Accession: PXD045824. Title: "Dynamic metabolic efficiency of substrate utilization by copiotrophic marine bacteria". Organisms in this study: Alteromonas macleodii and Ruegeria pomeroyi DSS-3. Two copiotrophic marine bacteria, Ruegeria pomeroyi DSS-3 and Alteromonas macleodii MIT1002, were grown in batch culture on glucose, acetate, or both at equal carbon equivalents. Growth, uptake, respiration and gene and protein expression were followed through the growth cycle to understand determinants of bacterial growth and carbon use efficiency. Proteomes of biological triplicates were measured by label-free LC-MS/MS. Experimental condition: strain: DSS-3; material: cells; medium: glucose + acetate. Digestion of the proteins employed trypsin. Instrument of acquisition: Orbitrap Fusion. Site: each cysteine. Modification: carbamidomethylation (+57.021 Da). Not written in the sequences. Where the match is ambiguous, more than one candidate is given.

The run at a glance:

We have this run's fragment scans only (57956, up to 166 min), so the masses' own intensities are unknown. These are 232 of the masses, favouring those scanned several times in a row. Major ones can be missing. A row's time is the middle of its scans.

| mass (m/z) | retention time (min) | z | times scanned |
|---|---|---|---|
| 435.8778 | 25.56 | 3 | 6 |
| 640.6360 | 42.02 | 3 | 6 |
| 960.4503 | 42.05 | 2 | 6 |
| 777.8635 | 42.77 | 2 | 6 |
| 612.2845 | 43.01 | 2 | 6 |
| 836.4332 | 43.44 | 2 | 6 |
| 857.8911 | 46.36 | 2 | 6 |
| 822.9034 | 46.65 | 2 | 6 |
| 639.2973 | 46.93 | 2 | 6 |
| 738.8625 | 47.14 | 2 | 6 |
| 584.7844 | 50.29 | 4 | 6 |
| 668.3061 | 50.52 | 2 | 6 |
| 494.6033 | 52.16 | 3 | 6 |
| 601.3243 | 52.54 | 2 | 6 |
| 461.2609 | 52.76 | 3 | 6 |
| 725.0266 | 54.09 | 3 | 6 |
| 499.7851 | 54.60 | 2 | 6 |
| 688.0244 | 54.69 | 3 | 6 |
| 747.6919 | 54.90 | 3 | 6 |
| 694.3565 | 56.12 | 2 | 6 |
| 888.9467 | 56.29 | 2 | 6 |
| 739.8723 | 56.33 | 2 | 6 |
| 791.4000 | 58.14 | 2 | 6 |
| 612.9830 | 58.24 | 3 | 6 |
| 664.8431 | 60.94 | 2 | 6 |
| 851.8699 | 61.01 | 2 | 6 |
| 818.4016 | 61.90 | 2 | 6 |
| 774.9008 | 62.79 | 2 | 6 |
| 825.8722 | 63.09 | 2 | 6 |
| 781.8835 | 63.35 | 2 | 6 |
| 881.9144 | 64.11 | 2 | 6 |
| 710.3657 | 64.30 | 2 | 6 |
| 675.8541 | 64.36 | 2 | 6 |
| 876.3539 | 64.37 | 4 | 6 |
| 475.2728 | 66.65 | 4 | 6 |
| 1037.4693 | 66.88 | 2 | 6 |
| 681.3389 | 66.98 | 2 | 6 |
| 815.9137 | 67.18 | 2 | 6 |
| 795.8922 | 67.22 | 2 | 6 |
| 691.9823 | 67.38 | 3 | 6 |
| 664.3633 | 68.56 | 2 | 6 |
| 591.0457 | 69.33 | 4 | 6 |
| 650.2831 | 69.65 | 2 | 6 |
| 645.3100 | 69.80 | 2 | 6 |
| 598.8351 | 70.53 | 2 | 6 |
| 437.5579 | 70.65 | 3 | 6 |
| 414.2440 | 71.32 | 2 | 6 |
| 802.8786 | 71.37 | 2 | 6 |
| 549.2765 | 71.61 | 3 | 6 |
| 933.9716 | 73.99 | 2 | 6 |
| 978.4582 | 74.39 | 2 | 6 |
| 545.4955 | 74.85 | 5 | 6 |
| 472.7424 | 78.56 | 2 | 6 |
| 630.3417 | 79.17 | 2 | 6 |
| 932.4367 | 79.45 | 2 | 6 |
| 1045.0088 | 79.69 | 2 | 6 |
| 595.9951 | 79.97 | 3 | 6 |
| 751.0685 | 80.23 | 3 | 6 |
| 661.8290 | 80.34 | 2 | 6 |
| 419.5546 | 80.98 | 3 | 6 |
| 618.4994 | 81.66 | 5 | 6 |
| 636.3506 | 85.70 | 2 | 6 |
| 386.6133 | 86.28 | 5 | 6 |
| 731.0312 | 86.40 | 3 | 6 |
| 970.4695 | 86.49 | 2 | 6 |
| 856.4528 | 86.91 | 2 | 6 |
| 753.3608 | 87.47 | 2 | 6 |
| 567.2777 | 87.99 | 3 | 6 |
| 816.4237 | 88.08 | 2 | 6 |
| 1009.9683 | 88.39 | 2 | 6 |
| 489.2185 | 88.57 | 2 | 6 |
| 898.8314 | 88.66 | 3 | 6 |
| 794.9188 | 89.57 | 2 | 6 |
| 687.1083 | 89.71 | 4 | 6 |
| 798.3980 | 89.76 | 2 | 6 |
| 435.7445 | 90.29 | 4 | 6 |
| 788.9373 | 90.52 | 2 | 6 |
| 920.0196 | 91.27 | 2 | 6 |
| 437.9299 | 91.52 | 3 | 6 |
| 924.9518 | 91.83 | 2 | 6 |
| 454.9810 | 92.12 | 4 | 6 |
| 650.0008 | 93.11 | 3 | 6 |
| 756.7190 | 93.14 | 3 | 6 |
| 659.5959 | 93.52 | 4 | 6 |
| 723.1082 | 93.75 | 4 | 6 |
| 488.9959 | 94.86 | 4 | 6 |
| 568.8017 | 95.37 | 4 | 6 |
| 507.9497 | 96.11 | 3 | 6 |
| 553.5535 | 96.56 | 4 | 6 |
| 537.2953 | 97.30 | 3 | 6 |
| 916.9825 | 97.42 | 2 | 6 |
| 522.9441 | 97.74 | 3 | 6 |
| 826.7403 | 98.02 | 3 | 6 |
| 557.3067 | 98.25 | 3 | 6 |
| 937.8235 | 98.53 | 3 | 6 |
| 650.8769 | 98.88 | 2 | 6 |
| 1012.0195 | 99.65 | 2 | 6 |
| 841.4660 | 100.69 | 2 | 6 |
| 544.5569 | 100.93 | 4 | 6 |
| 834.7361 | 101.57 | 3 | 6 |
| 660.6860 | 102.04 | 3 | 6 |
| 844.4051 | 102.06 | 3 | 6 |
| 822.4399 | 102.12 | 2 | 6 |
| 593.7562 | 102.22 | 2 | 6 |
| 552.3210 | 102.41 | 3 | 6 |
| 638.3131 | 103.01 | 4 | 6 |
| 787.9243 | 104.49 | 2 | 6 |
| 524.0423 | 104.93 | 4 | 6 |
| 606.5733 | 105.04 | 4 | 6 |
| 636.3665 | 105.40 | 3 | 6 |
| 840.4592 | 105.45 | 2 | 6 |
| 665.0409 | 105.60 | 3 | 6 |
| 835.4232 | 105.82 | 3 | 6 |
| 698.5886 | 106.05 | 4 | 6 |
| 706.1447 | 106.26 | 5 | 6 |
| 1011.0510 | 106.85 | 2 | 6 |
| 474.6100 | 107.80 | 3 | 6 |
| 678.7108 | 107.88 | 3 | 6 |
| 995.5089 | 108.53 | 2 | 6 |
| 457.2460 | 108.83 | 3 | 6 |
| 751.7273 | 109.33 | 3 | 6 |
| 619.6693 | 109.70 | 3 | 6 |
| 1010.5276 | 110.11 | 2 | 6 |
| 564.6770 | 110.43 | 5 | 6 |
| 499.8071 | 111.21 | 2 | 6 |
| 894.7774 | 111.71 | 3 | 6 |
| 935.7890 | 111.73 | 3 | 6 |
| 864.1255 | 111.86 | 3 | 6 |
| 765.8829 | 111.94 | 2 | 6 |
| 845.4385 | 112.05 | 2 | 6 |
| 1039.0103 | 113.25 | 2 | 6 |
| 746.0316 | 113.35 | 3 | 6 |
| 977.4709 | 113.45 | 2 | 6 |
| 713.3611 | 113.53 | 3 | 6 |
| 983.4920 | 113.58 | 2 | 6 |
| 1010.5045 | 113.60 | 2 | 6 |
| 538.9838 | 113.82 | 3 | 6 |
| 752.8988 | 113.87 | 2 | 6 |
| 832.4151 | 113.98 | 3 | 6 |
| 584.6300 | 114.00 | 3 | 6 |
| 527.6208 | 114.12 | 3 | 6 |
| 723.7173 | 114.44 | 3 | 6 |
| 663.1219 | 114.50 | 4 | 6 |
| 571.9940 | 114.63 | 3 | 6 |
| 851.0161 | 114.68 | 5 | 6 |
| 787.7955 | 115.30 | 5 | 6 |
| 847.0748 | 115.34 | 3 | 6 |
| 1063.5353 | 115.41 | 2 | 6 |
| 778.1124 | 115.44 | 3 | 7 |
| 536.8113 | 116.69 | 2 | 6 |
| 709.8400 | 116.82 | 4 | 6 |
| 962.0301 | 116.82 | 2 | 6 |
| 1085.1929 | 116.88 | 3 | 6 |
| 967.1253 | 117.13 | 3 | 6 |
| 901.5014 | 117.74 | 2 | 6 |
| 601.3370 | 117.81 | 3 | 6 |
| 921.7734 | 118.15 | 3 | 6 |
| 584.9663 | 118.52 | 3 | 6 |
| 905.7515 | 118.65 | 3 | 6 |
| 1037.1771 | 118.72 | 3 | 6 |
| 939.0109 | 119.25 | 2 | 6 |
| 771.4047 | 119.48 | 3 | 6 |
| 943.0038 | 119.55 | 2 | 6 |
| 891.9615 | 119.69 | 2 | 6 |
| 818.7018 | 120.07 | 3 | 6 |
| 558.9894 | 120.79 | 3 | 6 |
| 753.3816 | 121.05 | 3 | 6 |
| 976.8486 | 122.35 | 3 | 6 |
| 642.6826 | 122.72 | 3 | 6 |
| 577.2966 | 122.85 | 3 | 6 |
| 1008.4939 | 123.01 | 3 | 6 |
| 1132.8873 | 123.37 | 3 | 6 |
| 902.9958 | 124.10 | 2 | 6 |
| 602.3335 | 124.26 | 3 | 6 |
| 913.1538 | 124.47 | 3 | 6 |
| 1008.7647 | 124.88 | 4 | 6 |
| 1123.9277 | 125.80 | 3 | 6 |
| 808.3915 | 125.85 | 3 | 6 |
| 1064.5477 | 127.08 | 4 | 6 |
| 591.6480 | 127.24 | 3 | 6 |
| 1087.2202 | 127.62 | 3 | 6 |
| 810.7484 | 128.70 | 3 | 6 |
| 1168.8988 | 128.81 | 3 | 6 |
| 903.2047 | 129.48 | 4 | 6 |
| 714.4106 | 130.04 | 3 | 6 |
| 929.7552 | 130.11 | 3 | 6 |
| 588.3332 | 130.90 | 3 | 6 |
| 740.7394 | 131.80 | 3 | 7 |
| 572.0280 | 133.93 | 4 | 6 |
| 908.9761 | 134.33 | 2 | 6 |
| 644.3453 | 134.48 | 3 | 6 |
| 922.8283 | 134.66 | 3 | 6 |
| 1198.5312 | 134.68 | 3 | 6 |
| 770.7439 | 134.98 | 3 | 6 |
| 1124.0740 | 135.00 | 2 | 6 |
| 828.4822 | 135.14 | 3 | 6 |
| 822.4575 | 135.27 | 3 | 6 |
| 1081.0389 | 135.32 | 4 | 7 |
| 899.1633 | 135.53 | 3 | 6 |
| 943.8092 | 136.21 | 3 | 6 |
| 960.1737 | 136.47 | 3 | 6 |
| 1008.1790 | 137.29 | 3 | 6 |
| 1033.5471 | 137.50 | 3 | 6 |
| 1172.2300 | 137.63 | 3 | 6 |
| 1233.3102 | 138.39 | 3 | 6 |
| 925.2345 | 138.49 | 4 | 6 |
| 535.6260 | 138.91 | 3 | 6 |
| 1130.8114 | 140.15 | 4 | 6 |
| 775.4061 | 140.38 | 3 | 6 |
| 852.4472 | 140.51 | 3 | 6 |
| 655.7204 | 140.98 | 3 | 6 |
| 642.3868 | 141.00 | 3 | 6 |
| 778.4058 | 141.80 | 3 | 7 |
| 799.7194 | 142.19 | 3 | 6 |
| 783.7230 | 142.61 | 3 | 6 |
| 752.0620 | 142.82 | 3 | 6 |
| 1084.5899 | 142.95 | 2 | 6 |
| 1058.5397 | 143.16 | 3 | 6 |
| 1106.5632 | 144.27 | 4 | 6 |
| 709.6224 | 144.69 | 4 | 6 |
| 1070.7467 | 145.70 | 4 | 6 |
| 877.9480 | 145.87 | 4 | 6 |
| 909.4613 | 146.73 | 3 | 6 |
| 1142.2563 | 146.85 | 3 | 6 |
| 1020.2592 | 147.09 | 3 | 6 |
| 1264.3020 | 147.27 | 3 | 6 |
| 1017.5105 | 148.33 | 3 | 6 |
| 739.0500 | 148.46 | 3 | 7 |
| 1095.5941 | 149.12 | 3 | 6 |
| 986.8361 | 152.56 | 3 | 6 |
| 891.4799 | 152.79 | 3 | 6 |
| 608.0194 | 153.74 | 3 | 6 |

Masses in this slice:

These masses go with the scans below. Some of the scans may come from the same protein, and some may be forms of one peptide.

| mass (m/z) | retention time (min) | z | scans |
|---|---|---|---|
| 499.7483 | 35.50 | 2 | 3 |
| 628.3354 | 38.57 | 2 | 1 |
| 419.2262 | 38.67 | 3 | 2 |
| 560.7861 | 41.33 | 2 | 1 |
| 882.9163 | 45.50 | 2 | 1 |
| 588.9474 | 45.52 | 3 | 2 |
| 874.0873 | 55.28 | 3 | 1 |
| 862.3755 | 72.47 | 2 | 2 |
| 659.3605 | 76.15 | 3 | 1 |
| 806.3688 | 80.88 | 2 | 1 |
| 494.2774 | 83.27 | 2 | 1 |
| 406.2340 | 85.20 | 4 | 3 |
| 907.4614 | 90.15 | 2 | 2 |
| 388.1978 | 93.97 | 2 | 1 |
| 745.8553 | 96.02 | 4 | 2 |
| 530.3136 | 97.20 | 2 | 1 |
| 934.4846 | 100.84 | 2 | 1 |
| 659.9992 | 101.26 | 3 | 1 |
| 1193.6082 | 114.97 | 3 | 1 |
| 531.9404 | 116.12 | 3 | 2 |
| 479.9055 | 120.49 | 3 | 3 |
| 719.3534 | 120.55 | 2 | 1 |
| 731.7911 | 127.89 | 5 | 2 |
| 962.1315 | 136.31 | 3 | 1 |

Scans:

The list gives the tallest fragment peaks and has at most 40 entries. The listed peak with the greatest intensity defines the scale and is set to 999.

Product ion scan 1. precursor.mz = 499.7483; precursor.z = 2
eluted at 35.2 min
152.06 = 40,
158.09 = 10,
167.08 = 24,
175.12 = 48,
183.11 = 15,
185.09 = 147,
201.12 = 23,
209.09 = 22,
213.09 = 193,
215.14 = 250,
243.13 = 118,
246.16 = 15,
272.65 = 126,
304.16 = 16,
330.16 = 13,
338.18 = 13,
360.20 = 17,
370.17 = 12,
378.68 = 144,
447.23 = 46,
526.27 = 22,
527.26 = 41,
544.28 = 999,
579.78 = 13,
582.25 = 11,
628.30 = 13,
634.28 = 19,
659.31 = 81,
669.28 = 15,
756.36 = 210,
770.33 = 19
Leading candidate: IEPDPSNAR (prob. 99%)
Source protein: DNA-binding response regulator (SPO3426, Q5LMY6)
Fragment assignments: 158.09 y1-NH3 | 167.08 PS-H2O internal | 175.12 y1 | 185.09 PS internal | 213.09 PD internal | 215.14 a2 | 243.13 b2 | 246.16 y2 | 272.65 y5^2 | 330.16 y6^2 | 360.20 y3 | 370.17 y7-NH3^2 | 378.68 y7^2 | 447.23 y4 | 526.27 y5-H2O | 527.26 y5-NH3 | 544.28 y5 | 582.25 PDPSNA internal | 659.31 y6 | 756.36 y7

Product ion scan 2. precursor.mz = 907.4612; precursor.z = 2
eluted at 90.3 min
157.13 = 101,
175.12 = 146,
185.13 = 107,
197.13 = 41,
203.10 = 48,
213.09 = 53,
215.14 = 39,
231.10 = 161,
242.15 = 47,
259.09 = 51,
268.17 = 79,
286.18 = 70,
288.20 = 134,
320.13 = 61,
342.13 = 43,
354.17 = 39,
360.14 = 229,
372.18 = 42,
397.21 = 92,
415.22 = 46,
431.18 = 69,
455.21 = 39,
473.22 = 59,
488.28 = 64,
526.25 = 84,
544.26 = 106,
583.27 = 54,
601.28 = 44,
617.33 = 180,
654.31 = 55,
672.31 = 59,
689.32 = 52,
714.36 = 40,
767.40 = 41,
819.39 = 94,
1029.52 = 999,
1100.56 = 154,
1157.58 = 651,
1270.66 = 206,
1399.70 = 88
Leading candidate: AITEELGAPISDEAEIR (prob. 99%)
Source protein: THUMP domain-containing protein (SPOA0322, Q5LKQ9)
Fragment assignments: 157.13 a2 | 175.12 y1 | 185.13 b2 | 197.13 IT-H2O internal | 203.10 TE-CO internal | 213.09 TE-H2O internal | 215.14 IT internal | 231.10 TE internal | 242.15 LGA internal | 259.09 EE internal | 268.17 b3-H2O | 286.18 b3 | 288.20 y2 | 342.13 TEE-H2O internal | 354.17 EEL-H2O internal | 360.14 TEE internal | 372.18 EEL internal | 397.21 b4-H2O | 415.22 b4 | 473.22 ITEE internal | 488.28 y4 | 526.25 b5-H2O | 544.26 b5 | 617.33 y5 | 767.40 b8-H2O | 819.39 y7 | 1029.52 y9 | 1100.56 y10 | 1157.58 y11 | 1270.66 y12 | 1399.70 y13

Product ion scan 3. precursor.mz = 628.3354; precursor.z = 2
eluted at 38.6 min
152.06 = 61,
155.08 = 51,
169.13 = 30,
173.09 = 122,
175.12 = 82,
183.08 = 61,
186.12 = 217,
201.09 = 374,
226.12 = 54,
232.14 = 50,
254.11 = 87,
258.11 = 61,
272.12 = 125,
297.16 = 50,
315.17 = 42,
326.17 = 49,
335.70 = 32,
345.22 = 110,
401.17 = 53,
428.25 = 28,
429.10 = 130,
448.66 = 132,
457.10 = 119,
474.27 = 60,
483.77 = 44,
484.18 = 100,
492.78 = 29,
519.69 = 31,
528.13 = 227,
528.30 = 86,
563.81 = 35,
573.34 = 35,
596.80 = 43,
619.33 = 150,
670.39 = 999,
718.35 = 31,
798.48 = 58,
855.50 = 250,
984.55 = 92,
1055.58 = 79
Leading candidate: EAAEGKPVEIGR (prob. 99%)
Source protein: Pyridine nucleotide-disulfide oxidoreductase family protein (SPO1776, Q5LSJ2)
Fragment assignments: 173.09 a2 | 175.12 y1 | 183.08 b2-H2O | 186.12 GK internal | 201.09 b2 | 232.14 y2 | 254.11 b3-H2O | 258.11 AEG internal | 272.12 b3 | 297.16 EGK-H2O internal | 315.17 EGK internal | 326.17 PVE internal | 335.70 y6^2 | 345.22 y3 | 401.17 b4 | 428.25 y8^2 | 474.27 y4 | 483.77 y9-H2O^2 | 492.78 y9^2 | 528.30 y10^2 | 563.81 y11^2 | 573.34 y5 | 619.33 precursor-H2O^2 | 670.39 y6 | 798.48 y7 | 855.50 y8 | 984.55 y9 | 1055.58 y10

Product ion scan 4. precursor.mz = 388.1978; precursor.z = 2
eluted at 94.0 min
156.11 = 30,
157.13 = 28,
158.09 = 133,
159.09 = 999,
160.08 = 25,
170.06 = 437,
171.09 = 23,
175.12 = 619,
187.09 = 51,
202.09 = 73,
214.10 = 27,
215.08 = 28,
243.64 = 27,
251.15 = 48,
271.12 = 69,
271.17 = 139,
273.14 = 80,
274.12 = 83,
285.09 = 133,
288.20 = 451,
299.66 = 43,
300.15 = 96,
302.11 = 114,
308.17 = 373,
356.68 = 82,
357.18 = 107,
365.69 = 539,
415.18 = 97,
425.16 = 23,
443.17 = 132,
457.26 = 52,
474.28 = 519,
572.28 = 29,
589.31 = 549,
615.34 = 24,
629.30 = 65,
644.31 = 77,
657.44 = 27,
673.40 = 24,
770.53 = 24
Leading candidate: unidentified

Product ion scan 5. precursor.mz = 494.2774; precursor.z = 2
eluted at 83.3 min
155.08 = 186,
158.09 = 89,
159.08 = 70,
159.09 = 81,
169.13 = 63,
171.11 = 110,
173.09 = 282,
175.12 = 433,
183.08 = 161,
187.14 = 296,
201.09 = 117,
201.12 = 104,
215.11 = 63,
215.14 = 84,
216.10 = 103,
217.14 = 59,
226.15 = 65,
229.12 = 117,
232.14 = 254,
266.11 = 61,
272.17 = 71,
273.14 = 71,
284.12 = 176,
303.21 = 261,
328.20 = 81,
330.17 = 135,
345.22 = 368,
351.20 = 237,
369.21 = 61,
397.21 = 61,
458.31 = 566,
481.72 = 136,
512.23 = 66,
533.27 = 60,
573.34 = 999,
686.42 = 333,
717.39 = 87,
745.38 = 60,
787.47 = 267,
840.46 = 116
Leading candidate: EATLDILGR (prob. 99%)
Source protein: prephenate dehydrogenase (SPO3176, Q5LNM7)
Fragment assignments: 158.09 y1-NH3 | 171.11 LG internal | 173.09 a2 | 175.12 y1 | 183.08 b2-H2O | 187.14 TL-CO internal | 201.09 b2 | 201.12 LD-CO internal | 215.11 y2-NH3 | 215.14 TL internal | 229.12 LD internal | 232.14 y2 | 284.12 b3-H2O | 328.20 y3-NH3 | 330.17 TLD internal | 345.22 y3 | 397.21 b4-H2O | 458.31 y4 | 512.23 b5-H2O | 573.34 y5 | 686.42 y6 | 787.47 y7

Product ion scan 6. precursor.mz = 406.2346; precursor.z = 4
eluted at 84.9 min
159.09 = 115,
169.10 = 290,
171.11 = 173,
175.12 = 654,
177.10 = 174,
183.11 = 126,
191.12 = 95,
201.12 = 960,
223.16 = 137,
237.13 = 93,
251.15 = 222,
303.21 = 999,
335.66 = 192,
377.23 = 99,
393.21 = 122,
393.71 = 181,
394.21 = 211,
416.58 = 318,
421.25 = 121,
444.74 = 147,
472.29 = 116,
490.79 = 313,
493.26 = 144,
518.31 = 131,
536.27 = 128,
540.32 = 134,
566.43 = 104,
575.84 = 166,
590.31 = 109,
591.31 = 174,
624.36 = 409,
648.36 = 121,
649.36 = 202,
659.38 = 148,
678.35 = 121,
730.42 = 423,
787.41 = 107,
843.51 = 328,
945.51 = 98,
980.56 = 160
Leading candidate: IGGFPAVHLAQLDKR (prob. 99%)
Source protein: THUMP domain-containing protein (SPOA0322, Q5LKQ9)
Fragment assignments: 169.10 PA internal | 171.11 b2 | 175.12 y1 | 223.16 HL-CO internal | 237.13 VH internal | 251.15 HL internal | 303.21 y2 | 416.58 y11^3 | 490.79 y8^2 | 518.31 PAVHL internal | 540.32 y9^2 | 575.84 y10^2 | 624.36 y11^2 | 659.38 y5 | 730.42 y6 | 843.51 y7 | 980.56 y8

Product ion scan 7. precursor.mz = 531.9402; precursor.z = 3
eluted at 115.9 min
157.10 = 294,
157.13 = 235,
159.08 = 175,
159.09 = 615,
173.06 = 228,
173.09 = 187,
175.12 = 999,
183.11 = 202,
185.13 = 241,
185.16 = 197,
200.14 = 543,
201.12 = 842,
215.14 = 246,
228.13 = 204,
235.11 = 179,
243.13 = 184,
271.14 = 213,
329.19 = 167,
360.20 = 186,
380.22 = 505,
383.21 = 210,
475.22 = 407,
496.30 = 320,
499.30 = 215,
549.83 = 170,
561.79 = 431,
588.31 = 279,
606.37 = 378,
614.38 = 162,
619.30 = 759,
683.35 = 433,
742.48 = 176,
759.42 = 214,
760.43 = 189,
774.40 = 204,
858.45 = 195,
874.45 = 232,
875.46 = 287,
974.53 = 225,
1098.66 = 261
Leading candidate: DLKDFTDWLERR (prob. 99%)
Source protein: Tyrosine recombinase XerD (xerD, Q5LSY2)
Fragment assignments: 159.09 W immonium | 175.12 y1 | 201.12 a2 | 215.14 LE-CO internal | 243.13 LE internal | 380.22 y5^2 | 561.79 y8^2 | 619.30 b5 | 683.35 y10^2 | 759.42 y5 | 874.45 y6

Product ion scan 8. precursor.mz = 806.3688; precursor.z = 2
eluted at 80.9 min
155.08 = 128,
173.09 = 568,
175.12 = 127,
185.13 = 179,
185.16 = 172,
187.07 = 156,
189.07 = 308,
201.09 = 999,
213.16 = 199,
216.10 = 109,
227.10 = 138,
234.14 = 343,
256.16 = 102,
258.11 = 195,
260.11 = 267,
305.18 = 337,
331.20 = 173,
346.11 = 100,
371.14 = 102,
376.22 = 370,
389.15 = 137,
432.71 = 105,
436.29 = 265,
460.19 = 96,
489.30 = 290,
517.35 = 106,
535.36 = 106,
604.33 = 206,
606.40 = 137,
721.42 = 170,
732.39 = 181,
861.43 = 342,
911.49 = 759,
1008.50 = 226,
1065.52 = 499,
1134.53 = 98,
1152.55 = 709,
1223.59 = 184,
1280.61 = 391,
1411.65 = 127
Leading candidate: AEMGASGFEQDLAASK (prob. 99%)
Source protein: Pyridine nucleotide-disulfide oxidoreductase family protein (SPO1776, Q5LSJ2)
Fragment assignments: 173.09 a2 | 185.13 LA internal | 189.07 MG internal | 201.09 b2 | 216.10 GAS internal | 234.14 y2 | 256.16 LAA internal | 258.11 EQ internal | 260.11 MGA internal | 305.18 y3 | 371.14 b4-H2O | 376.22 y4 | 389.15 b4 | 460.19 b5 | 489.30 y5 | 604.33 y6 | 732.39 y7 | 861.43 y8 | 1008.50 y9 | 1065.52 y10 | 1152.55 y11 | 1223.59 y12 | 1280.61 y13 | 1411.65 y14

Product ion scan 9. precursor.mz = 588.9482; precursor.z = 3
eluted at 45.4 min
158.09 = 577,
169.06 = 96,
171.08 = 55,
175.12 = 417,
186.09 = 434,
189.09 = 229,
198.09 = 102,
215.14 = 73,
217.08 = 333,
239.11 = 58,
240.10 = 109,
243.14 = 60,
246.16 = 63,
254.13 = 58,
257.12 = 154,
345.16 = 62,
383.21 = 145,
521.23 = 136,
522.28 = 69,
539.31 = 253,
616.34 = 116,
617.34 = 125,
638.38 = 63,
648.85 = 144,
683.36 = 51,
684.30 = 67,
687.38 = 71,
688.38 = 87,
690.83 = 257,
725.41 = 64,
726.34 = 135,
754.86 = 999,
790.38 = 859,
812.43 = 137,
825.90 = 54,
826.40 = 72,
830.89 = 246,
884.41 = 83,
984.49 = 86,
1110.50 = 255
Leading candidate: NAAGAGGRPESLYSGSDR (prob. 99%)
Source protein: THUMP domain-containing protein (SPOA0322, Q5LKQ9)
Fragment assignments: 158.09 a2 | 169.06 b2-NH3 | 175.12 y1 | 186.09 b2 | 239.11 b3-H2O | 240.10 b3-NH3 | 257.12 b3 | 521.23 y5 | 684.30 y6 | 690.83 y13^2 | 754.86 y15^2 | 790.38 y16^2 | 825.90 y17^2 | 826.40 y17^2 iso1 | 884.41 y8 | 1110.50 y10
Probable co-eluting peptide: SELEGDM(ox)GDSSVGVHAR [z=3] - 217.08 b2 | 246.16 y2 | 383.21 y3 | 539.31 y5 | 638.38 y6 | 812.43 y8

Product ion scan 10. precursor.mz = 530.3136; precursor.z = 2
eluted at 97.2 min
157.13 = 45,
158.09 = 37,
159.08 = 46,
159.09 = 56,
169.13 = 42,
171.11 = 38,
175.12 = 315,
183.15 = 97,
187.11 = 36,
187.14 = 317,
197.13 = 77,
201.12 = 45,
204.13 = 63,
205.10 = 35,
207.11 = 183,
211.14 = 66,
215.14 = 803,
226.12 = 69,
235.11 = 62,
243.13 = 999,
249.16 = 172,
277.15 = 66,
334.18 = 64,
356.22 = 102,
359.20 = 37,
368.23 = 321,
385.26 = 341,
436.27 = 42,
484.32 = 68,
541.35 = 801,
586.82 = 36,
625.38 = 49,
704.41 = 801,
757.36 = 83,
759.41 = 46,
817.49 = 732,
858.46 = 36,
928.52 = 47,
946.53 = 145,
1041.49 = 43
Leading candidate: LELYGVPIR (prob. 99%)
Source protein: Ferric uptake regulation protein (mur, Q5LQL1)
Fragment assignments: 158.09 y1-NH3 | 169.13 VP-CO internal | 175.12 y1 | 183.15 PI-CO internal | 197.13 VP internal | 211.14 PI internal | 215.14 a2 | 243.13 b2 | 249.16 LY-CO internal | 277.15 LY internal | 334.18 LYG internal | 356.22 b3 | 368.23 y3-NH3 | 385.26 y3 | 484.32 y4 | 541.35 y5 | 704.41 y6 | 817.49 y7 | 928.52 y8-H2O | 946.53 y8

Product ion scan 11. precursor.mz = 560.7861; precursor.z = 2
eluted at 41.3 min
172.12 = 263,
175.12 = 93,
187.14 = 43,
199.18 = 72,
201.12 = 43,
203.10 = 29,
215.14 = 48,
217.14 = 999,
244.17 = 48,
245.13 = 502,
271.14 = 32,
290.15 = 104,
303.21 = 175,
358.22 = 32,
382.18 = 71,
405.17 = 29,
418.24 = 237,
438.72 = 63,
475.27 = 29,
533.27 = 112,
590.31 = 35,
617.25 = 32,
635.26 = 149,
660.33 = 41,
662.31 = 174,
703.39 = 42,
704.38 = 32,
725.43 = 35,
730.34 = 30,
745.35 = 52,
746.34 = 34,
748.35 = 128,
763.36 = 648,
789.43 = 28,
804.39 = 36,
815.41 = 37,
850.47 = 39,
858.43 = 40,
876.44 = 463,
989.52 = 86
Leading candidate: MLITEDDRK (prob. 99%)
Source protein: DNA-binding response regulator (SPO3426, Q5LMY6)
Fragment assignments: 187.14 IT-CO internal | 215.14 IT internal | 217.14 a2 | 245.13 b2 | 303.21 y2 | 358.22 b3 | 382.18 y6^2 | 418.24 y3 | 438.72 y7^2 | 533.27 y4 | 662.31 y5 | 745.35 y6-H2O | 763.36 y6 | 858.43 y7-H2O | 876.44 y7 | 989.52 y8

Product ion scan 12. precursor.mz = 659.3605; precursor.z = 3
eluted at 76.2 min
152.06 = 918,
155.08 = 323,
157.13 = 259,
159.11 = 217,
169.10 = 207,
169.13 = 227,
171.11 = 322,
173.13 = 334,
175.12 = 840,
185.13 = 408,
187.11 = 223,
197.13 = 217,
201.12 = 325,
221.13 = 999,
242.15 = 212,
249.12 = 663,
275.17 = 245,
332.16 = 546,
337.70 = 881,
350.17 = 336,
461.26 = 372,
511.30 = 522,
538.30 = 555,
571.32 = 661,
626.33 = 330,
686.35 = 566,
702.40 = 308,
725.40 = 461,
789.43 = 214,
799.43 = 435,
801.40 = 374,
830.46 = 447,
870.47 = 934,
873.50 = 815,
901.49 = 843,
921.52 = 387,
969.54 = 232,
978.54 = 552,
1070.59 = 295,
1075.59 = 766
Leading candidate: STRLPFQAPGPVVDHGGIK (prob. 99%)
Source protein: THUMP domain-containing protein (SPOA0322, Q5LKQ9)
Fragment assignments: 159.11 y3^2 | 221.13 b4-NH3^2 | 461.26 y9^2 | 511.30 y5 | 538.30 y11^2 | 626.33 y6 | 702.40 b6 | 725.40 y7 | 830.46 b7 | 873.50 a8 | 901.49 b8 | 921.52 y9 | 978.54 y10 | 1075.59 y11

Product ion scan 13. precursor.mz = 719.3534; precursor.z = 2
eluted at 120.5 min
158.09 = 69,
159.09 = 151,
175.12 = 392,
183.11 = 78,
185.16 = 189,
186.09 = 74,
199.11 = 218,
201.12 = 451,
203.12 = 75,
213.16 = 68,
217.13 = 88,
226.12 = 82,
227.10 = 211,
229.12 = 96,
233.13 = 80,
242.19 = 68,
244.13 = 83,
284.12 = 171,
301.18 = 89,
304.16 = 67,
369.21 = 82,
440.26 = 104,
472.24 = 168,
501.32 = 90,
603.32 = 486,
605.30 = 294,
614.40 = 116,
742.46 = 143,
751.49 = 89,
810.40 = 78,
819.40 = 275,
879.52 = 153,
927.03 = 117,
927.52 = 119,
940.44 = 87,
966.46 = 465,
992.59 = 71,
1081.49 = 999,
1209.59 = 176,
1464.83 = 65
Compared with scan 7, the neutral mass is about 156.11 Da lighter. Recurring here: scan 7's y1. Moved by the same mass, divided by the ion's charge: that scan's y5 to 603.32 (y4 here), y10^2 to 605.30 (y9^2 here).
Leading candidate: DLKDFTDWLER (prob. 99%)
Source protein: Tyrosine recombinase XerD (xerD, Q5LSY2)
Fragment assignments: 158.09 y1-NH3 | 159.09 W immonium | 175.12 y1 | 201.12 a2 | 229.12 b2 | 242.19 LK internal | 244.13 KD internal | 304.16 y2 | 472.24 b4 | 603.32 y4 | 605.30 y9^2 | 819.40 y6 | 966.46 y7 | 1081.49 y8 | 1209.59 y9

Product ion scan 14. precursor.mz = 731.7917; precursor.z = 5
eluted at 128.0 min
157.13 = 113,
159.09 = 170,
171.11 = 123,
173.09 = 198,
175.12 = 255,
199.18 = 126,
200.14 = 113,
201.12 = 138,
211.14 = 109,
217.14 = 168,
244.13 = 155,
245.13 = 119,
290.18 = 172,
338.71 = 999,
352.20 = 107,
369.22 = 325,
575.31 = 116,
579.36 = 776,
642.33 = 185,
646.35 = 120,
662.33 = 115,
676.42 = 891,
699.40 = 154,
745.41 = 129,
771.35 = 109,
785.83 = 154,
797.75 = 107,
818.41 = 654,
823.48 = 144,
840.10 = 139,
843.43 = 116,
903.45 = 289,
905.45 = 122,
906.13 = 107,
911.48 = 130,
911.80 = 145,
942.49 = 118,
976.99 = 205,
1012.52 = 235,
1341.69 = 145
Leading candidate: no peptide assigned

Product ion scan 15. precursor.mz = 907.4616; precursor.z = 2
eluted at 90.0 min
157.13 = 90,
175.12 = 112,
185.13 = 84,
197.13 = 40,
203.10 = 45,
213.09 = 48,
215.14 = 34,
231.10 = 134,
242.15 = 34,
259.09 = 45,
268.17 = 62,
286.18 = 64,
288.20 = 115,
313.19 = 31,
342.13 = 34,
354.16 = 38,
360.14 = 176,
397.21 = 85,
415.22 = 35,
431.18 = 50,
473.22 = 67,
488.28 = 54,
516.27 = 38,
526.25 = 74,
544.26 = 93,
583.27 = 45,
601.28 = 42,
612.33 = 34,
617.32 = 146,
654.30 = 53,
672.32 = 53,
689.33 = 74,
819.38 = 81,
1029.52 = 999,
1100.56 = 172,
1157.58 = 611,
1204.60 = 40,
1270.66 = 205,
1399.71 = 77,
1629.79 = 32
The same precursor as scan 2 and at about the same time. The peaks in common include scan 2's y4, y5, y7, y9, y10, y11, y12 and y13.
Leading candidate: AITEELGAPISDEAEIR (prob. 99%)
Source protein: THUMP domain-containing protein (SPOA0322, Q5LKQ9)
Fragment assignments: 157.13 a2 | 175.12 y1 | 185.13 b2 | 197.13 IT-H2O internal | 203.10 TE-CO internal | 213.09 TE-H2O internal | 215.14 IT internal | 231.10 TE internal | 259.09 EE internal | 268.17 b3-H2O | 286.18 b3 | 288.20 y2 | 342.13 TEE-H2O internal | 360.14 TEE internal | 397.21 b4-H2O | 415.22 b4 | 473.22 ITEE internal | 488.28 y4 | 516.27 a5 | 526.25 b5-H2O | 544.26 b5 | 617.32 y5 | 819.38 y7 | 1029.52 y9 | 1100.56 y10 | 1157.58 y11 | 1270.66 y12 | 1399.71 y13 | 1629.79 y15
Probable co-eluting peptide: ALGAAEVLVTSDPEMGQK [z=2] - 242.15 b3 | 313.19 b4 | 612.33 b7 | 689.33 y6

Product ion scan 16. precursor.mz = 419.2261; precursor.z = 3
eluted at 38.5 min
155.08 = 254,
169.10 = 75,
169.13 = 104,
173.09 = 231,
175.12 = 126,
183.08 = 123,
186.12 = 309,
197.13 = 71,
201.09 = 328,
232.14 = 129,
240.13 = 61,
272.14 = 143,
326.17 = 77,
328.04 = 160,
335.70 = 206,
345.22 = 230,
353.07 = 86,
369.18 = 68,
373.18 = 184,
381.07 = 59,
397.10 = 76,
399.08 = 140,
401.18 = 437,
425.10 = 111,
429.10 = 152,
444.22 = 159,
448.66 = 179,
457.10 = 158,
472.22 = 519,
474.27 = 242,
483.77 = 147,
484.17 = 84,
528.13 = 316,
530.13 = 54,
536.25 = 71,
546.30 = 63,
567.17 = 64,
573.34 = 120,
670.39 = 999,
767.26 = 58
Same neutral mass as scan 3, at another charge and at about the same time. Shared peaks include scan 3's b2, y1, y2, y3, y4, y5, y6 and y6^2.
Leading candidate: EAAEGKPVEIGR (prob. 99%)
Source protein: Pyridine nucleotide-disulfide oxidoreductase family protein (SPO1776, Q5LSJ2)
Fragment assignments: 169.13 PV-CO internal | 173.09 a2 | 175.12 y1 | 183.08 b2-H2O | 186.12 GK internal | 197.13 PV internal | 201.09 b2 | 232.14 y2 | 326.17 PVE internal | 335.70 y6^2 | 345.22 y3 | 474.27 y4 | 483.77 y9-H2O^2 | 573.34 y5 | 670.39 y6

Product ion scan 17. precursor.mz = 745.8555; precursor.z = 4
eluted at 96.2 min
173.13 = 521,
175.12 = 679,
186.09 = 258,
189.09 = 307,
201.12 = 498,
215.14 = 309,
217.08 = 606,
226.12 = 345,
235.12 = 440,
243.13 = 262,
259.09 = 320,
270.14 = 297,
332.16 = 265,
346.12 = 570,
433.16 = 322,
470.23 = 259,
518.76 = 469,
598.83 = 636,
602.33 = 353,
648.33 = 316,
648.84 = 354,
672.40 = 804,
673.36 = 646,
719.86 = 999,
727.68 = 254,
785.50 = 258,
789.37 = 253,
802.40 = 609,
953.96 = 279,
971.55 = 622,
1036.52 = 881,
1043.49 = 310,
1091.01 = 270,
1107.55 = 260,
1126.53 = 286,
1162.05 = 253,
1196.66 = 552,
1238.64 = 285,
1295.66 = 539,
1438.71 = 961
Leading candidate: LSSEELAANFDDLHPAYAPHEAAVAADR (prob. 90%)
Source protein: Pyridine nucleotide-disulfide oxidoreductase family protein (SPO1776, Q5LSJ2)
Fragment assignments: 173.13 a2 | 175.12 y1 | 186.09 AN internal | 189.09 SE-CO internal | 201.12 b2 | 215.14 EL-CO internal | 217.08 SE internal | 235.12 HP internal | 243.13 EL internal | 259.09 EE internal | 270.14 b3-H2O | 332.16 PAY internal | 346.12 SEE internal | 433.16 SSEE internal | 470.23 y9^2 | 518.76 y10^2 | 602.33 y6 | 673.36 y7 | 719.86 y14^2 | 802.40 y8 | 1036.52 y10 | 1107.55 y11 | 1438.71 y14

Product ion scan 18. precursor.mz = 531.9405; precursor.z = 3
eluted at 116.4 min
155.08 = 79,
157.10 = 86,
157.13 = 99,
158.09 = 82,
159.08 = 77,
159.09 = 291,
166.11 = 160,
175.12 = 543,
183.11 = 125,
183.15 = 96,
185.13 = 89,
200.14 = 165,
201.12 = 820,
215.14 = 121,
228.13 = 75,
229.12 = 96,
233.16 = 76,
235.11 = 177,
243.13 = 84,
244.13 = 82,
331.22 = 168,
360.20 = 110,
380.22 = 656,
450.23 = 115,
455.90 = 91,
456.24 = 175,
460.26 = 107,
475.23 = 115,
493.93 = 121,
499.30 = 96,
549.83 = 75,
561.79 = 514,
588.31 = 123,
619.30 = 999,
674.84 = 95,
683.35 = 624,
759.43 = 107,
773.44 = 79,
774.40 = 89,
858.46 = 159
The same precursor as scan 7 and at about the same time. Shared peaks include scan 7's b5, y1, y5, y5^2, y8^2 and y10^2.
Leading candidate: DLKDFTDWLERR (prob. 99%)
Source protein: Tyrosine recombinase XerD (xerD, Q5LSY2)
Fragment assignments: 158.09 y1-NH3 | 159.09 W immonium | 166.11 y2^2 | 175.12 y1 | 201.12 a2 | 215.14 LE-CO internal | 229.12 b2 | 243.13 LE internal | 244.13 KD internal | 331.22 y2 | 380.22 y5^2 | 455.90 y10^3 | 460.26 y3 | 561.79 y8^2 | 619.30 b5 | 674.84 y10-NH3^2 | 683.35 y10^2 | 759.43 y5

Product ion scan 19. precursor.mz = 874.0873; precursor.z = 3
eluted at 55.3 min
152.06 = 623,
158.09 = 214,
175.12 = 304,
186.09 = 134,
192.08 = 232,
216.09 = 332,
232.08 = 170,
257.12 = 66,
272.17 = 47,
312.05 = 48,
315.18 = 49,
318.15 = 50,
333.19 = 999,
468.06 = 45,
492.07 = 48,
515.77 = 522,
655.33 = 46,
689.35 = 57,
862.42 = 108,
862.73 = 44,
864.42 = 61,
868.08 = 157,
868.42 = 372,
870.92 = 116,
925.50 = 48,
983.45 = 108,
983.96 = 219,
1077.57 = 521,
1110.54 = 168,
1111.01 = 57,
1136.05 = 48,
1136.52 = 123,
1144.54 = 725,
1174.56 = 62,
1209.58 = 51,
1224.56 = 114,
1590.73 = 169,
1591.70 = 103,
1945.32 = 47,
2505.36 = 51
Compared with scan 9, the neutral mass is about 855.42 Da heavier. Shared peaks include scan 9's b2, b3 and y1.
Leading candidate: NAAGAGGRPESLYSGSDRNAGAIDASR (prob. 90%)
Source protein: THUMP domain-containing protein (SPOA0322, Q5LKQ9)
Fragment assignments: 158.09 a2 | 175.12 y1 | 186.09 b2 | 257.12 b3 | 315.18 y3-H2O | 333.19 y3 | 515.77 y10^2 | 655.33 b8 | 868.08 precursor-H2O^3 | 1144.54 b24^2 | 1209.58 y25-NH3^2 | 1590.73 b17

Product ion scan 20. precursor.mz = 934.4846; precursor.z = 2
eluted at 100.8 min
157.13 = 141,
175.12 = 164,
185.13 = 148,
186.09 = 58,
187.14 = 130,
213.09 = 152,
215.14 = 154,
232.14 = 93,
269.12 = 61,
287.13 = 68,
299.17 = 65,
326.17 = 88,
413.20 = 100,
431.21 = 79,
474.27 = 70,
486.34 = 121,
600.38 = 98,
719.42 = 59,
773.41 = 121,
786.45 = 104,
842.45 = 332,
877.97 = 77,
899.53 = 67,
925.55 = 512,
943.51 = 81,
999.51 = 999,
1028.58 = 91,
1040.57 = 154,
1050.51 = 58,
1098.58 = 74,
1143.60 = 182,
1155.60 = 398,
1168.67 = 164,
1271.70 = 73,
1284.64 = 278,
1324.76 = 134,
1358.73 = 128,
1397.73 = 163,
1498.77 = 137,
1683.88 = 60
Leading candidate: AIGQTLEGVPEGLELEGR (prob. 90%)
Source protein: Pyridine nucleotide-disulfide oxidoreductase family protein (SPO1776, Q5LSJ2)
Fragment assignments: 157.13 a2 | 175.12 y1 | 185.13 b2 | 186.09 GQ internal | 187.14 TL-CO internal | 215.14 TL internal | 232.14 y2 | 269.12 GQT-H2O internal | 287.13 GQT internal | 299.17 IGQ internal | 326.17 VPE internal | 474.27 y4 | 773.41 y7 | 999.51 y9 | 1098.58 y10 | 1155.60 y11 | 1284.64 y12 | 1397.73 y13 | 1498.77 y14

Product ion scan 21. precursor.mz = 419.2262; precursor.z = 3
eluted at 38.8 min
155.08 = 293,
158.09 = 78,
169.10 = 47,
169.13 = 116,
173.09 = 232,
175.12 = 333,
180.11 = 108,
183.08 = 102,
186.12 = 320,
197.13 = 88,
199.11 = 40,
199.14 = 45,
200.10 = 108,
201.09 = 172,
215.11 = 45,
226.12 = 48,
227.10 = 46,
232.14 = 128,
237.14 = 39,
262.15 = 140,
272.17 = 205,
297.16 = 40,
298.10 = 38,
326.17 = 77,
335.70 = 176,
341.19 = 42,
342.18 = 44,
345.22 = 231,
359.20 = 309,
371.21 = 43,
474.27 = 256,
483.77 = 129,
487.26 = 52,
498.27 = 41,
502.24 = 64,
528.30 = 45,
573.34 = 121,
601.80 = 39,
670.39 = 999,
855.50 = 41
Same precursor as scan 16 and at about the same time. Shared peaks include that scan's b2, y1, y2, y3, y4, y5, y6 and y6^2.
Leading candidate: EAAEGKPVEIGR (prob. 99%)
Source protein: Pyridine nucleotide-disulfide oxidoreductase family protein (SPO1776, Q5LSJ2)
Fragment assignments: 158.09 y1-NH3 | 169.13 PV-CO internal | 173.09 a2 | 175.12 y1 | 183.08 b2-H2O | 186.12 GK internal | 197.13 PV internal | 201.09 b2 | 215.11 y2-NH3 | 232.14 y2 | 326.17 PVE internal | 335.70 y6^2 | 345.22 y3 | 474.27 y4 | 483.77 y9-H2O^2 | 528.30 y10^2 | 573.34 y5 | 670.39 y6 | 855.50 y8

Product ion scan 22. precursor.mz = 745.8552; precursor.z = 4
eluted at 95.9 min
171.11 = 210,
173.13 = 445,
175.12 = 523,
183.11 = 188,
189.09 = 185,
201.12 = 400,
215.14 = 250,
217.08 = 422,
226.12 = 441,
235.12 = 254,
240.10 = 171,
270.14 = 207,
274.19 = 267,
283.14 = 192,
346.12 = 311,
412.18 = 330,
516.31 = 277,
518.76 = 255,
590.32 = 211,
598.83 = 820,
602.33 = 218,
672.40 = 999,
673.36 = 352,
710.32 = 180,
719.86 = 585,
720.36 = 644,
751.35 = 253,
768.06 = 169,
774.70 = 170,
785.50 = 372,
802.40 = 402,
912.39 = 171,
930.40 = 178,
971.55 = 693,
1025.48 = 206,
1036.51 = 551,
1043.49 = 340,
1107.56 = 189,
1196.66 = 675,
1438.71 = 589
Same precursor as scan 17 and at about the same time. Shared peaks include scan 17's y6, y7, y8, y10, y10^2, y11, y14 and y14^2.
Leading candidate: LSSEELAANFDDLHPAYAPHEAAVAADR (prob. 90%)
Source protein: Pyridine nucleotide-disulfide oxidoreductase family protein (SPO1776, Q5LSJ2)
Fragment assignments: 173.13 a2 | 175.12 y1 | 183.11 b2-H2O | 201.12 b2 | 270.14 b3-H2O | 346.12 SEE internal | 518.76 y10^2 | 602.33 y6 | 673.36 y7 | 719.86 y14^2 | 720.36 y14^2 iso1 | 774.70 y22^3 | 802.40 y8 | 1036.51 y10 | 1107.56 y11 | 1438.71 y14

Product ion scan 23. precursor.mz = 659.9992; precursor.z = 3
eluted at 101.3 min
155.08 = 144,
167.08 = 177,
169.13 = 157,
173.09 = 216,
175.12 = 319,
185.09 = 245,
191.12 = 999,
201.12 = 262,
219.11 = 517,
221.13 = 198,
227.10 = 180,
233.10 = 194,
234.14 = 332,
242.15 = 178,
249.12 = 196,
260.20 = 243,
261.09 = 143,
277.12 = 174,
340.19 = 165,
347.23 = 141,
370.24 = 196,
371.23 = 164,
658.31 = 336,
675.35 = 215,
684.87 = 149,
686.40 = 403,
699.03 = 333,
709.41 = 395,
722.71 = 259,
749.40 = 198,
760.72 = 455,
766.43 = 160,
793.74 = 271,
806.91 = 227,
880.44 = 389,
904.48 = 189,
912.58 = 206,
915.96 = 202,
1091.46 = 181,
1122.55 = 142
Leading candidate: FAFDEGWRADNPAIQIK (prob. 90%)
Source protein: Tyrosine recombinase XerD (xerD, Q5LSY2)
Fragment assignments: 191.12 a2 | 219.11 b2 | 260.20 y2 | 370.24 y3-H2O | 371.23 y3-NH3 | 684.87 y12^2 | 749.40 y13^2 | 806.91 y14^2 | 880.44 y15^2 | 915.96 y16^2

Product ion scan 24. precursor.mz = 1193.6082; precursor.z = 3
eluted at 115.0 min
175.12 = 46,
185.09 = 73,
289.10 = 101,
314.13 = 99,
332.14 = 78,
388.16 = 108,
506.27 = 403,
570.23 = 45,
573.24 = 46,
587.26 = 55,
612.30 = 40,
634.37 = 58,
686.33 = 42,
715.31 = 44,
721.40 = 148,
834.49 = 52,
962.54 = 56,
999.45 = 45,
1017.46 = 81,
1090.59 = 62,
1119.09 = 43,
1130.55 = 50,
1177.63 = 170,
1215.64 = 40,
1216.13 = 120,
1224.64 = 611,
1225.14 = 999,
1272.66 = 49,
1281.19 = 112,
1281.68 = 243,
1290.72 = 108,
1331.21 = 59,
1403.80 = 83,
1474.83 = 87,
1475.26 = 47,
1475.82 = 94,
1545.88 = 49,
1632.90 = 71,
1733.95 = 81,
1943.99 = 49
Leading candidate: no confident match
Several fragments fit a peptide of similar m/z: TTELGQCQVIPNGGNFQTSAALLSQQISKPSFR [z=3] - 175.12 y1 | 332.14 b3 | 506.27 y4 | 634.37 y5 | 721.40 y6 | 834.49 y7 | 962.54 y8 | 1017.46 b9 | 1090.59 y9 | 1130.55 b10 | 1177.63 y10 | 1290.72 y11 | 1403.80 y12 | 1474.83 y13 | 1545.88 y14 | 1632.90 y15 | 1733.95 y16

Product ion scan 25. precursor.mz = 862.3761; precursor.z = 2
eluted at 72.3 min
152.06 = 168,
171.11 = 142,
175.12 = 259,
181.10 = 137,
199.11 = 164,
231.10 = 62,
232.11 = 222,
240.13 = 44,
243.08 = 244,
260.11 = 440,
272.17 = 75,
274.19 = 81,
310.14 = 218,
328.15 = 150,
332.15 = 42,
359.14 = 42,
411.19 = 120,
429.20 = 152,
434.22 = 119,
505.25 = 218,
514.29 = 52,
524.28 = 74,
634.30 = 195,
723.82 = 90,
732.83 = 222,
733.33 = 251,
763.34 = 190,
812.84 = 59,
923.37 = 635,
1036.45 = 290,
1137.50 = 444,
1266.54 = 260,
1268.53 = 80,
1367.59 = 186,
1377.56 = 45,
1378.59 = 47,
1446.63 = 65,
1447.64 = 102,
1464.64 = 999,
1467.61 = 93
Leading candidate: VCPTETLCEEACVR (prob. 99%)
Source protein: Pyridine nucleotide-disulfide oxidoreductase family protein (SPO1776, Q5LSJ2)
Fragment assignments: 171.11 PT-CO internal | 175.12 y1 | 181.10 PT-H2O internal | 199.11 PT internal | 231.10 TE internal | 232.11 a2 | 260.11 b2 | 274.19 y2 | 310.14 PTE-H2O internal | 328.15 PTE internal | 332.15 TET internal | 359.14 CPT internal | 429.20 PTET internal | 434.22 y3 | 505.25 y4 | 634.30 y5 | 723.82 y12-H2O^2 | 732.83 y12^2 | 733.33 y12^2 iso1 | 763.34 y6 | 812.84 y13^2 | 923.37 y7 | 1036.45 y8 | 1137.50 y9 | 1266.54 y10 | 1367.59 y11 | 1446.63 y12-H2O | 1447.64 y12-H2O iso1 | 1464.64 y12

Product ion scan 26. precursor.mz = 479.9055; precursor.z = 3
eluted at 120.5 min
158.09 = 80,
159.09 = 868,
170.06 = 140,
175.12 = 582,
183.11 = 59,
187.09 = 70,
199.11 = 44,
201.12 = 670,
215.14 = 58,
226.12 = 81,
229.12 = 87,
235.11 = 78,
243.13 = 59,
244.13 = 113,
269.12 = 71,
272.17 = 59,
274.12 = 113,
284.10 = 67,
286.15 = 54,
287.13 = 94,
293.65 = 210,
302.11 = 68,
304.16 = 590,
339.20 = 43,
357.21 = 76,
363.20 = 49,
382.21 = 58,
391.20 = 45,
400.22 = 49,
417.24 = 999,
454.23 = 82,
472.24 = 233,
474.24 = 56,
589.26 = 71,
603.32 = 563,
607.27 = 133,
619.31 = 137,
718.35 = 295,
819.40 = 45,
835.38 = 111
Same neutral mass as scan 13, at another charge and at about the same time. Recurring here: scan 13's b2, b4, y1, y2, y4 and y6.
Leading candidate: DLKDFTDWLER (prob. 99%)
Source protein: Tyrosine recombinase XerD (xerD, Q5LSY2)
Fragment assignments: 158.09 y1-NH3 | 159.09 W immonium | 175.12 y1 | 201.12 a2 | 215.14 LE-CO internal | 229.12 b2 | 243.13 LE internal | 244.13 KD internal | 274.12 DW-CO internal | 286.15 y2-H2O | 287.13 y2-NH3 | 293.65 y4-NH3^2 | 302.11 DW internal | 304.16 y2 | 339.20 b3-H2O | 357.21 b3 | 391.20 KDF internal | 400.22 y3-NH3 | 417.24 y3 | 454.23 b4-H2O | 472.24 b4 | 603.32 y4 | 619.31 b5 | 718.35 y5 | 819.40 y6 | 835.38 b7

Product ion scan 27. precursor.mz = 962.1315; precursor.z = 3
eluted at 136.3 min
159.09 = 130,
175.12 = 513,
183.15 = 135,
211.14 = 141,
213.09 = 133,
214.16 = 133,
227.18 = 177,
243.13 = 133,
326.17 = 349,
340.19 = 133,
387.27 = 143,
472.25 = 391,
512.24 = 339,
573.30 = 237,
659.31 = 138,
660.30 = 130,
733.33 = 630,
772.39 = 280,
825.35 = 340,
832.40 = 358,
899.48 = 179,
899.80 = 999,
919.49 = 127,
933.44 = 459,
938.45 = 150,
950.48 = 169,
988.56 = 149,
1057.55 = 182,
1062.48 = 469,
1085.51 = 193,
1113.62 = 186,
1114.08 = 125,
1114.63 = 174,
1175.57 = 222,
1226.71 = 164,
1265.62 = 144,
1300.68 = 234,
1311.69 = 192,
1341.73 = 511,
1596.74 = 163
Leading candidate: LLGLDMEPDTPLDADLLETVCTPAER (prob. 90%)
Source protein: Enterobactin synthase component D (SPO0846, Q5LV56)
Fragment assignments: 175.12 y1 | 183.15 PL-CO internal | 211.14 PL internal | 213.09 PD internal | 227.18 b2 | 243.13 LE internal | 326.17 PLD internal | 472.25 y4 | 512.24 PLDAD internal | 573.30 y5 | 733.33 y6 | 772.39 b7 | 832.40 y7 | 933.44 y8 | 1062.48 y9 | 1085.51 b10 | 1175.57 y10 | 1596.74 b15

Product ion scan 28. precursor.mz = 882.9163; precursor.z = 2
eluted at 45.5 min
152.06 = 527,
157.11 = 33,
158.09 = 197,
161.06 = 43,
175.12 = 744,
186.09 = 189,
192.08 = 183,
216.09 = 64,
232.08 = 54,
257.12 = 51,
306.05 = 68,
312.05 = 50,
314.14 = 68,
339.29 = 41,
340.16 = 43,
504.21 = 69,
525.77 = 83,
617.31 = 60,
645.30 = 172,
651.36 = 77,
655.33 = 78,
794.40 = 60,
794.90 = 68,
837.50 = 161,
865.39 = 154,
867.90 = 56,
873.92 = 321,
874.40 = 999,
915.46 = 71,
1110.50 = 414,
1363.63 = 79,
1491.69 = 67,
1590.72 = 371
Same neutral mass as scan 9, at another charge and at about the same time. Shared peaks include that scan's b2, b3, y1 and y10.
Leading candidate: NAAGAGGRPESLYSGSDR (prob. 90%)
Source protein: THUMP domain-containing protein (SPOA0322, Q5LKQ9)
Fragment assignments: 157.11 y1-H2O | 158.09 a2 | 175.12 y1 | 186.09 b2 | 257.12 b3 | 314.14 b4 | 504.21 y5-NH3 | 655.33 b8 | 873.92 precursor-H2O^2 | 874.40 precursor-NH3^2 | 1110.50 y10 | 1363.63 y13-NH3 | 1491.69 y15-NH3 | 1590.72 b17

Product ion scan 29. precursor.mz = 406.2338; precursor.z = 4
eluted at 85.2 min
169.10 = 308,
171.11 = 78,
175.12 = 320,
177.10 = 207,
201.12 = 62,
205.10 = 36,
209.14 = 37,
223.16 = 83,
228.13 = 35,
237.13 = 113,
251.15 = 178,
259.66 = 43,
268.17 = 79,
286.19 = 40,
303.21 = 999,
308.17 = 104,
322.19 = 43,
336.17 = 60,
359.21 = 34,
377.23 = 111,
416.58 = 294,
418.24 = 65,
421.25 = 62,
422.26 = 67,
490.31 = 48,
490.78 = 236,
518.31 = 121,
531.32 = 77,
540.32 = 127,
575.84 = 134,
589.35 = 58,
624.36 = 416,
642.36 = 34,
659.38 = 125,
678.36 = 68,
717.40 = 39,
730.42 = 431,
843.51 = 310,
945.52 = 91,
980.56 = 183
Same precursor as scan 6 and at about the same time. Shared peaks include scan 6's y6, y7, y8, y8^2, y9^2, y10^2, y11^2 and y11^3.
Leading candidate: IGGFPAVHLAQLDKR (prob. 99%)
Source protein: THUMP domain-containing protein (SPOA0322, Q5LKQ9)
Fragment assignments: 169.10 PA internal | 171.11 b2 | 175.12 y1 | 177.10 GF-CO internal | 205.10 GF internal | 209.14 VH-CO internal | 223.16 HL-CO internal | 228.13 b3 | 237.13 VH internal | 251.15 HL internal | 268.17 PAV internal | 286.19 y2-NH3 | 303.21 y2 | 308.17 AVH internal | 322.19 HLA internal | 416.58 y11^3 | 418.24 y3 | 421.25 AVHL internal | 422.26 y7^2 | 490.78 y8^2 | 518.31 PAVHL internal | 531.32 y4 | 540.32 y9^2 | 575.84 y10^2 | 589.35 PAVHLA internal | 624.36 y11^2 | 642.36 b7 | 659.38 y5 | 717.40 y13-H2O^2 | 730.42 y6 | 843.51 y7 | 980.56 y8

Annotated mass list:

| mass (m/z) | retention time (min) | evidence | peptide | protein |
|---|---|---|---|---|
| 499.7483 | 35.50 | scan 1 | IEPDPSNAR | DNA-binding response regulator (Q5LMY6) |
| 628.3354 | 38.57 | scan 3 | EAAEGKPVEIGR | Pyridine nucleotide-disulfide oxidoreductase family protein (Q5LSJ2) |
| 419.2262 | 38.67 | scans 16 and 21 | EAAEGKPVEIGR | Pyridine nucleotide-disulfide oxidoreductase family protein (Q5LSJ2) |
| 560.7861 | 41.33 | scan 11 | MLITEDDRK | DNA-binding response regulator (Q5LMY6) |
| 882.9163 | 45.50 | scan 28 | NAAGAGGRPESLYSGSDR | THUMP domain-containing protein (Q5LKQ9) |
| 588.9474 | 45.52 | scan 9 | NAAGAGGRPESLYSGSDR | THUMP domain-containing protein (Q5LKQ9) |
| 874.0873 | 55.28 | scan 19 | NAAGAGGRPESLYSGSDRNAGAIDASR | THUMP domain-containing protein (Q5LKQ9) |
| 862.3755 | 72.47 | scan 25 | VCPTETLCEEACVR | Pyridine nucleotide-disulfide oxidoreductase family protein (Q5LSJ2) |
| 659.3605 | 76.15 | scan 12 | STRLPFQAPGPVVDHGGIK | THUMP domain-containing protein (Q5LKQ9) |
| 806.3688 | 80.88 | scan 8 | AEMGASGFEQDLAASK | Pyridine nucleotide-disulfide oxidoreductase family protein (Q5LSJ2) |
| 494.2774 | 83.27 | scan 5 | EATLDILGR | prephenate dehydrogenase (Q5LNM7) |
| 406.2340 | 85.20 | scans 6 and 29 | IGGFPAVHLAQLDKR | THUMP domain-containing protein (Q5LKQ9) |
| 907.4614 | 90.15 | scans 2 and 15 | AITEELGAPISDEAEIR | THUMP domain-containing protein (Q5LKQ9) |
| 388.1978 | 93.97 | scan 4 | unknown | - |
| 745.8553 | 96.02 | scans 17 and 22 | LSSEELAANFDDLHPAYAPHEAAVAADR | Pyridine nucleotide-disulfide oxidoreductase family protein (Q5LSJ2) |
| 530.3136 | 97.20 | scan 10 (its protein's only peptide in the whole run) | LELYGVPIR | mur (rests on one peptide) |
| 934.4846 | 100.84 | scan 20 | AIGQTLEGVPEGLELEGR | Pyridine nucleotide-disulfide oxidoreductase family protein (Q5LSJ2) |
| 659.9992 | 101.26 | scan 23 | FAFDEGWRADNPAIQIK | xerD |
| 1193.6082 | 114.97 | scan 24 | unknown | - |
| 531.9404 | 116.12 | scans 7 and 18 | DLKDFTDWLERR | xerD |
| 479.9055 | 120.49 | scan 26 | DLKDFTDWLER | xerD |
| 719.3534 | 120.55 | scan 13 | DLKDFTDWLER | xerD |
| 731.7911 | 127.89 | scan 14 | unknown | - |
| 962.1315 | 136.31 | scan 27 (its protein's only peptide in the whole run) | LLGLDMEPDTPLDADLLETVCTPAER | Enterobactin synthase component D (Q5LV56) (rests on one peptide) |

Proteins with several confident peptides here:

- Scans 1 and 11: 2 peptides of DNA-binding response regulator (SPO3426, Q5LMY6). These scans cover residues 145-153 and 207-215 of its 228 residues.
- Scans 2, 6, 9, 12, 15, 19, 28 and 29: 5 peptides of THUMP domain-containing protein (SPOA0322, Q5LKQ9). These scans cover residues 66-80, 120-136, 238-264 and 344-362 of its 372 residues.
- Scans 3, 8, 16, 17, 20, 21, 22 and 25: 5 peptides of Pyridine nucleotide-disulfide oxidoreductase family protein (SPO1776, Q5LSJ2). These scans cover residues 15-42, 93-118, 312-327 and 378-395 of its 444 residues.
- Scans 7, 13, 18, 23 and 26: 3 peptides of Tyrosine recombinase XerD (xerD, Q5LSY2). These scans cover residues 36-47 and 89-105 of its 319 residues.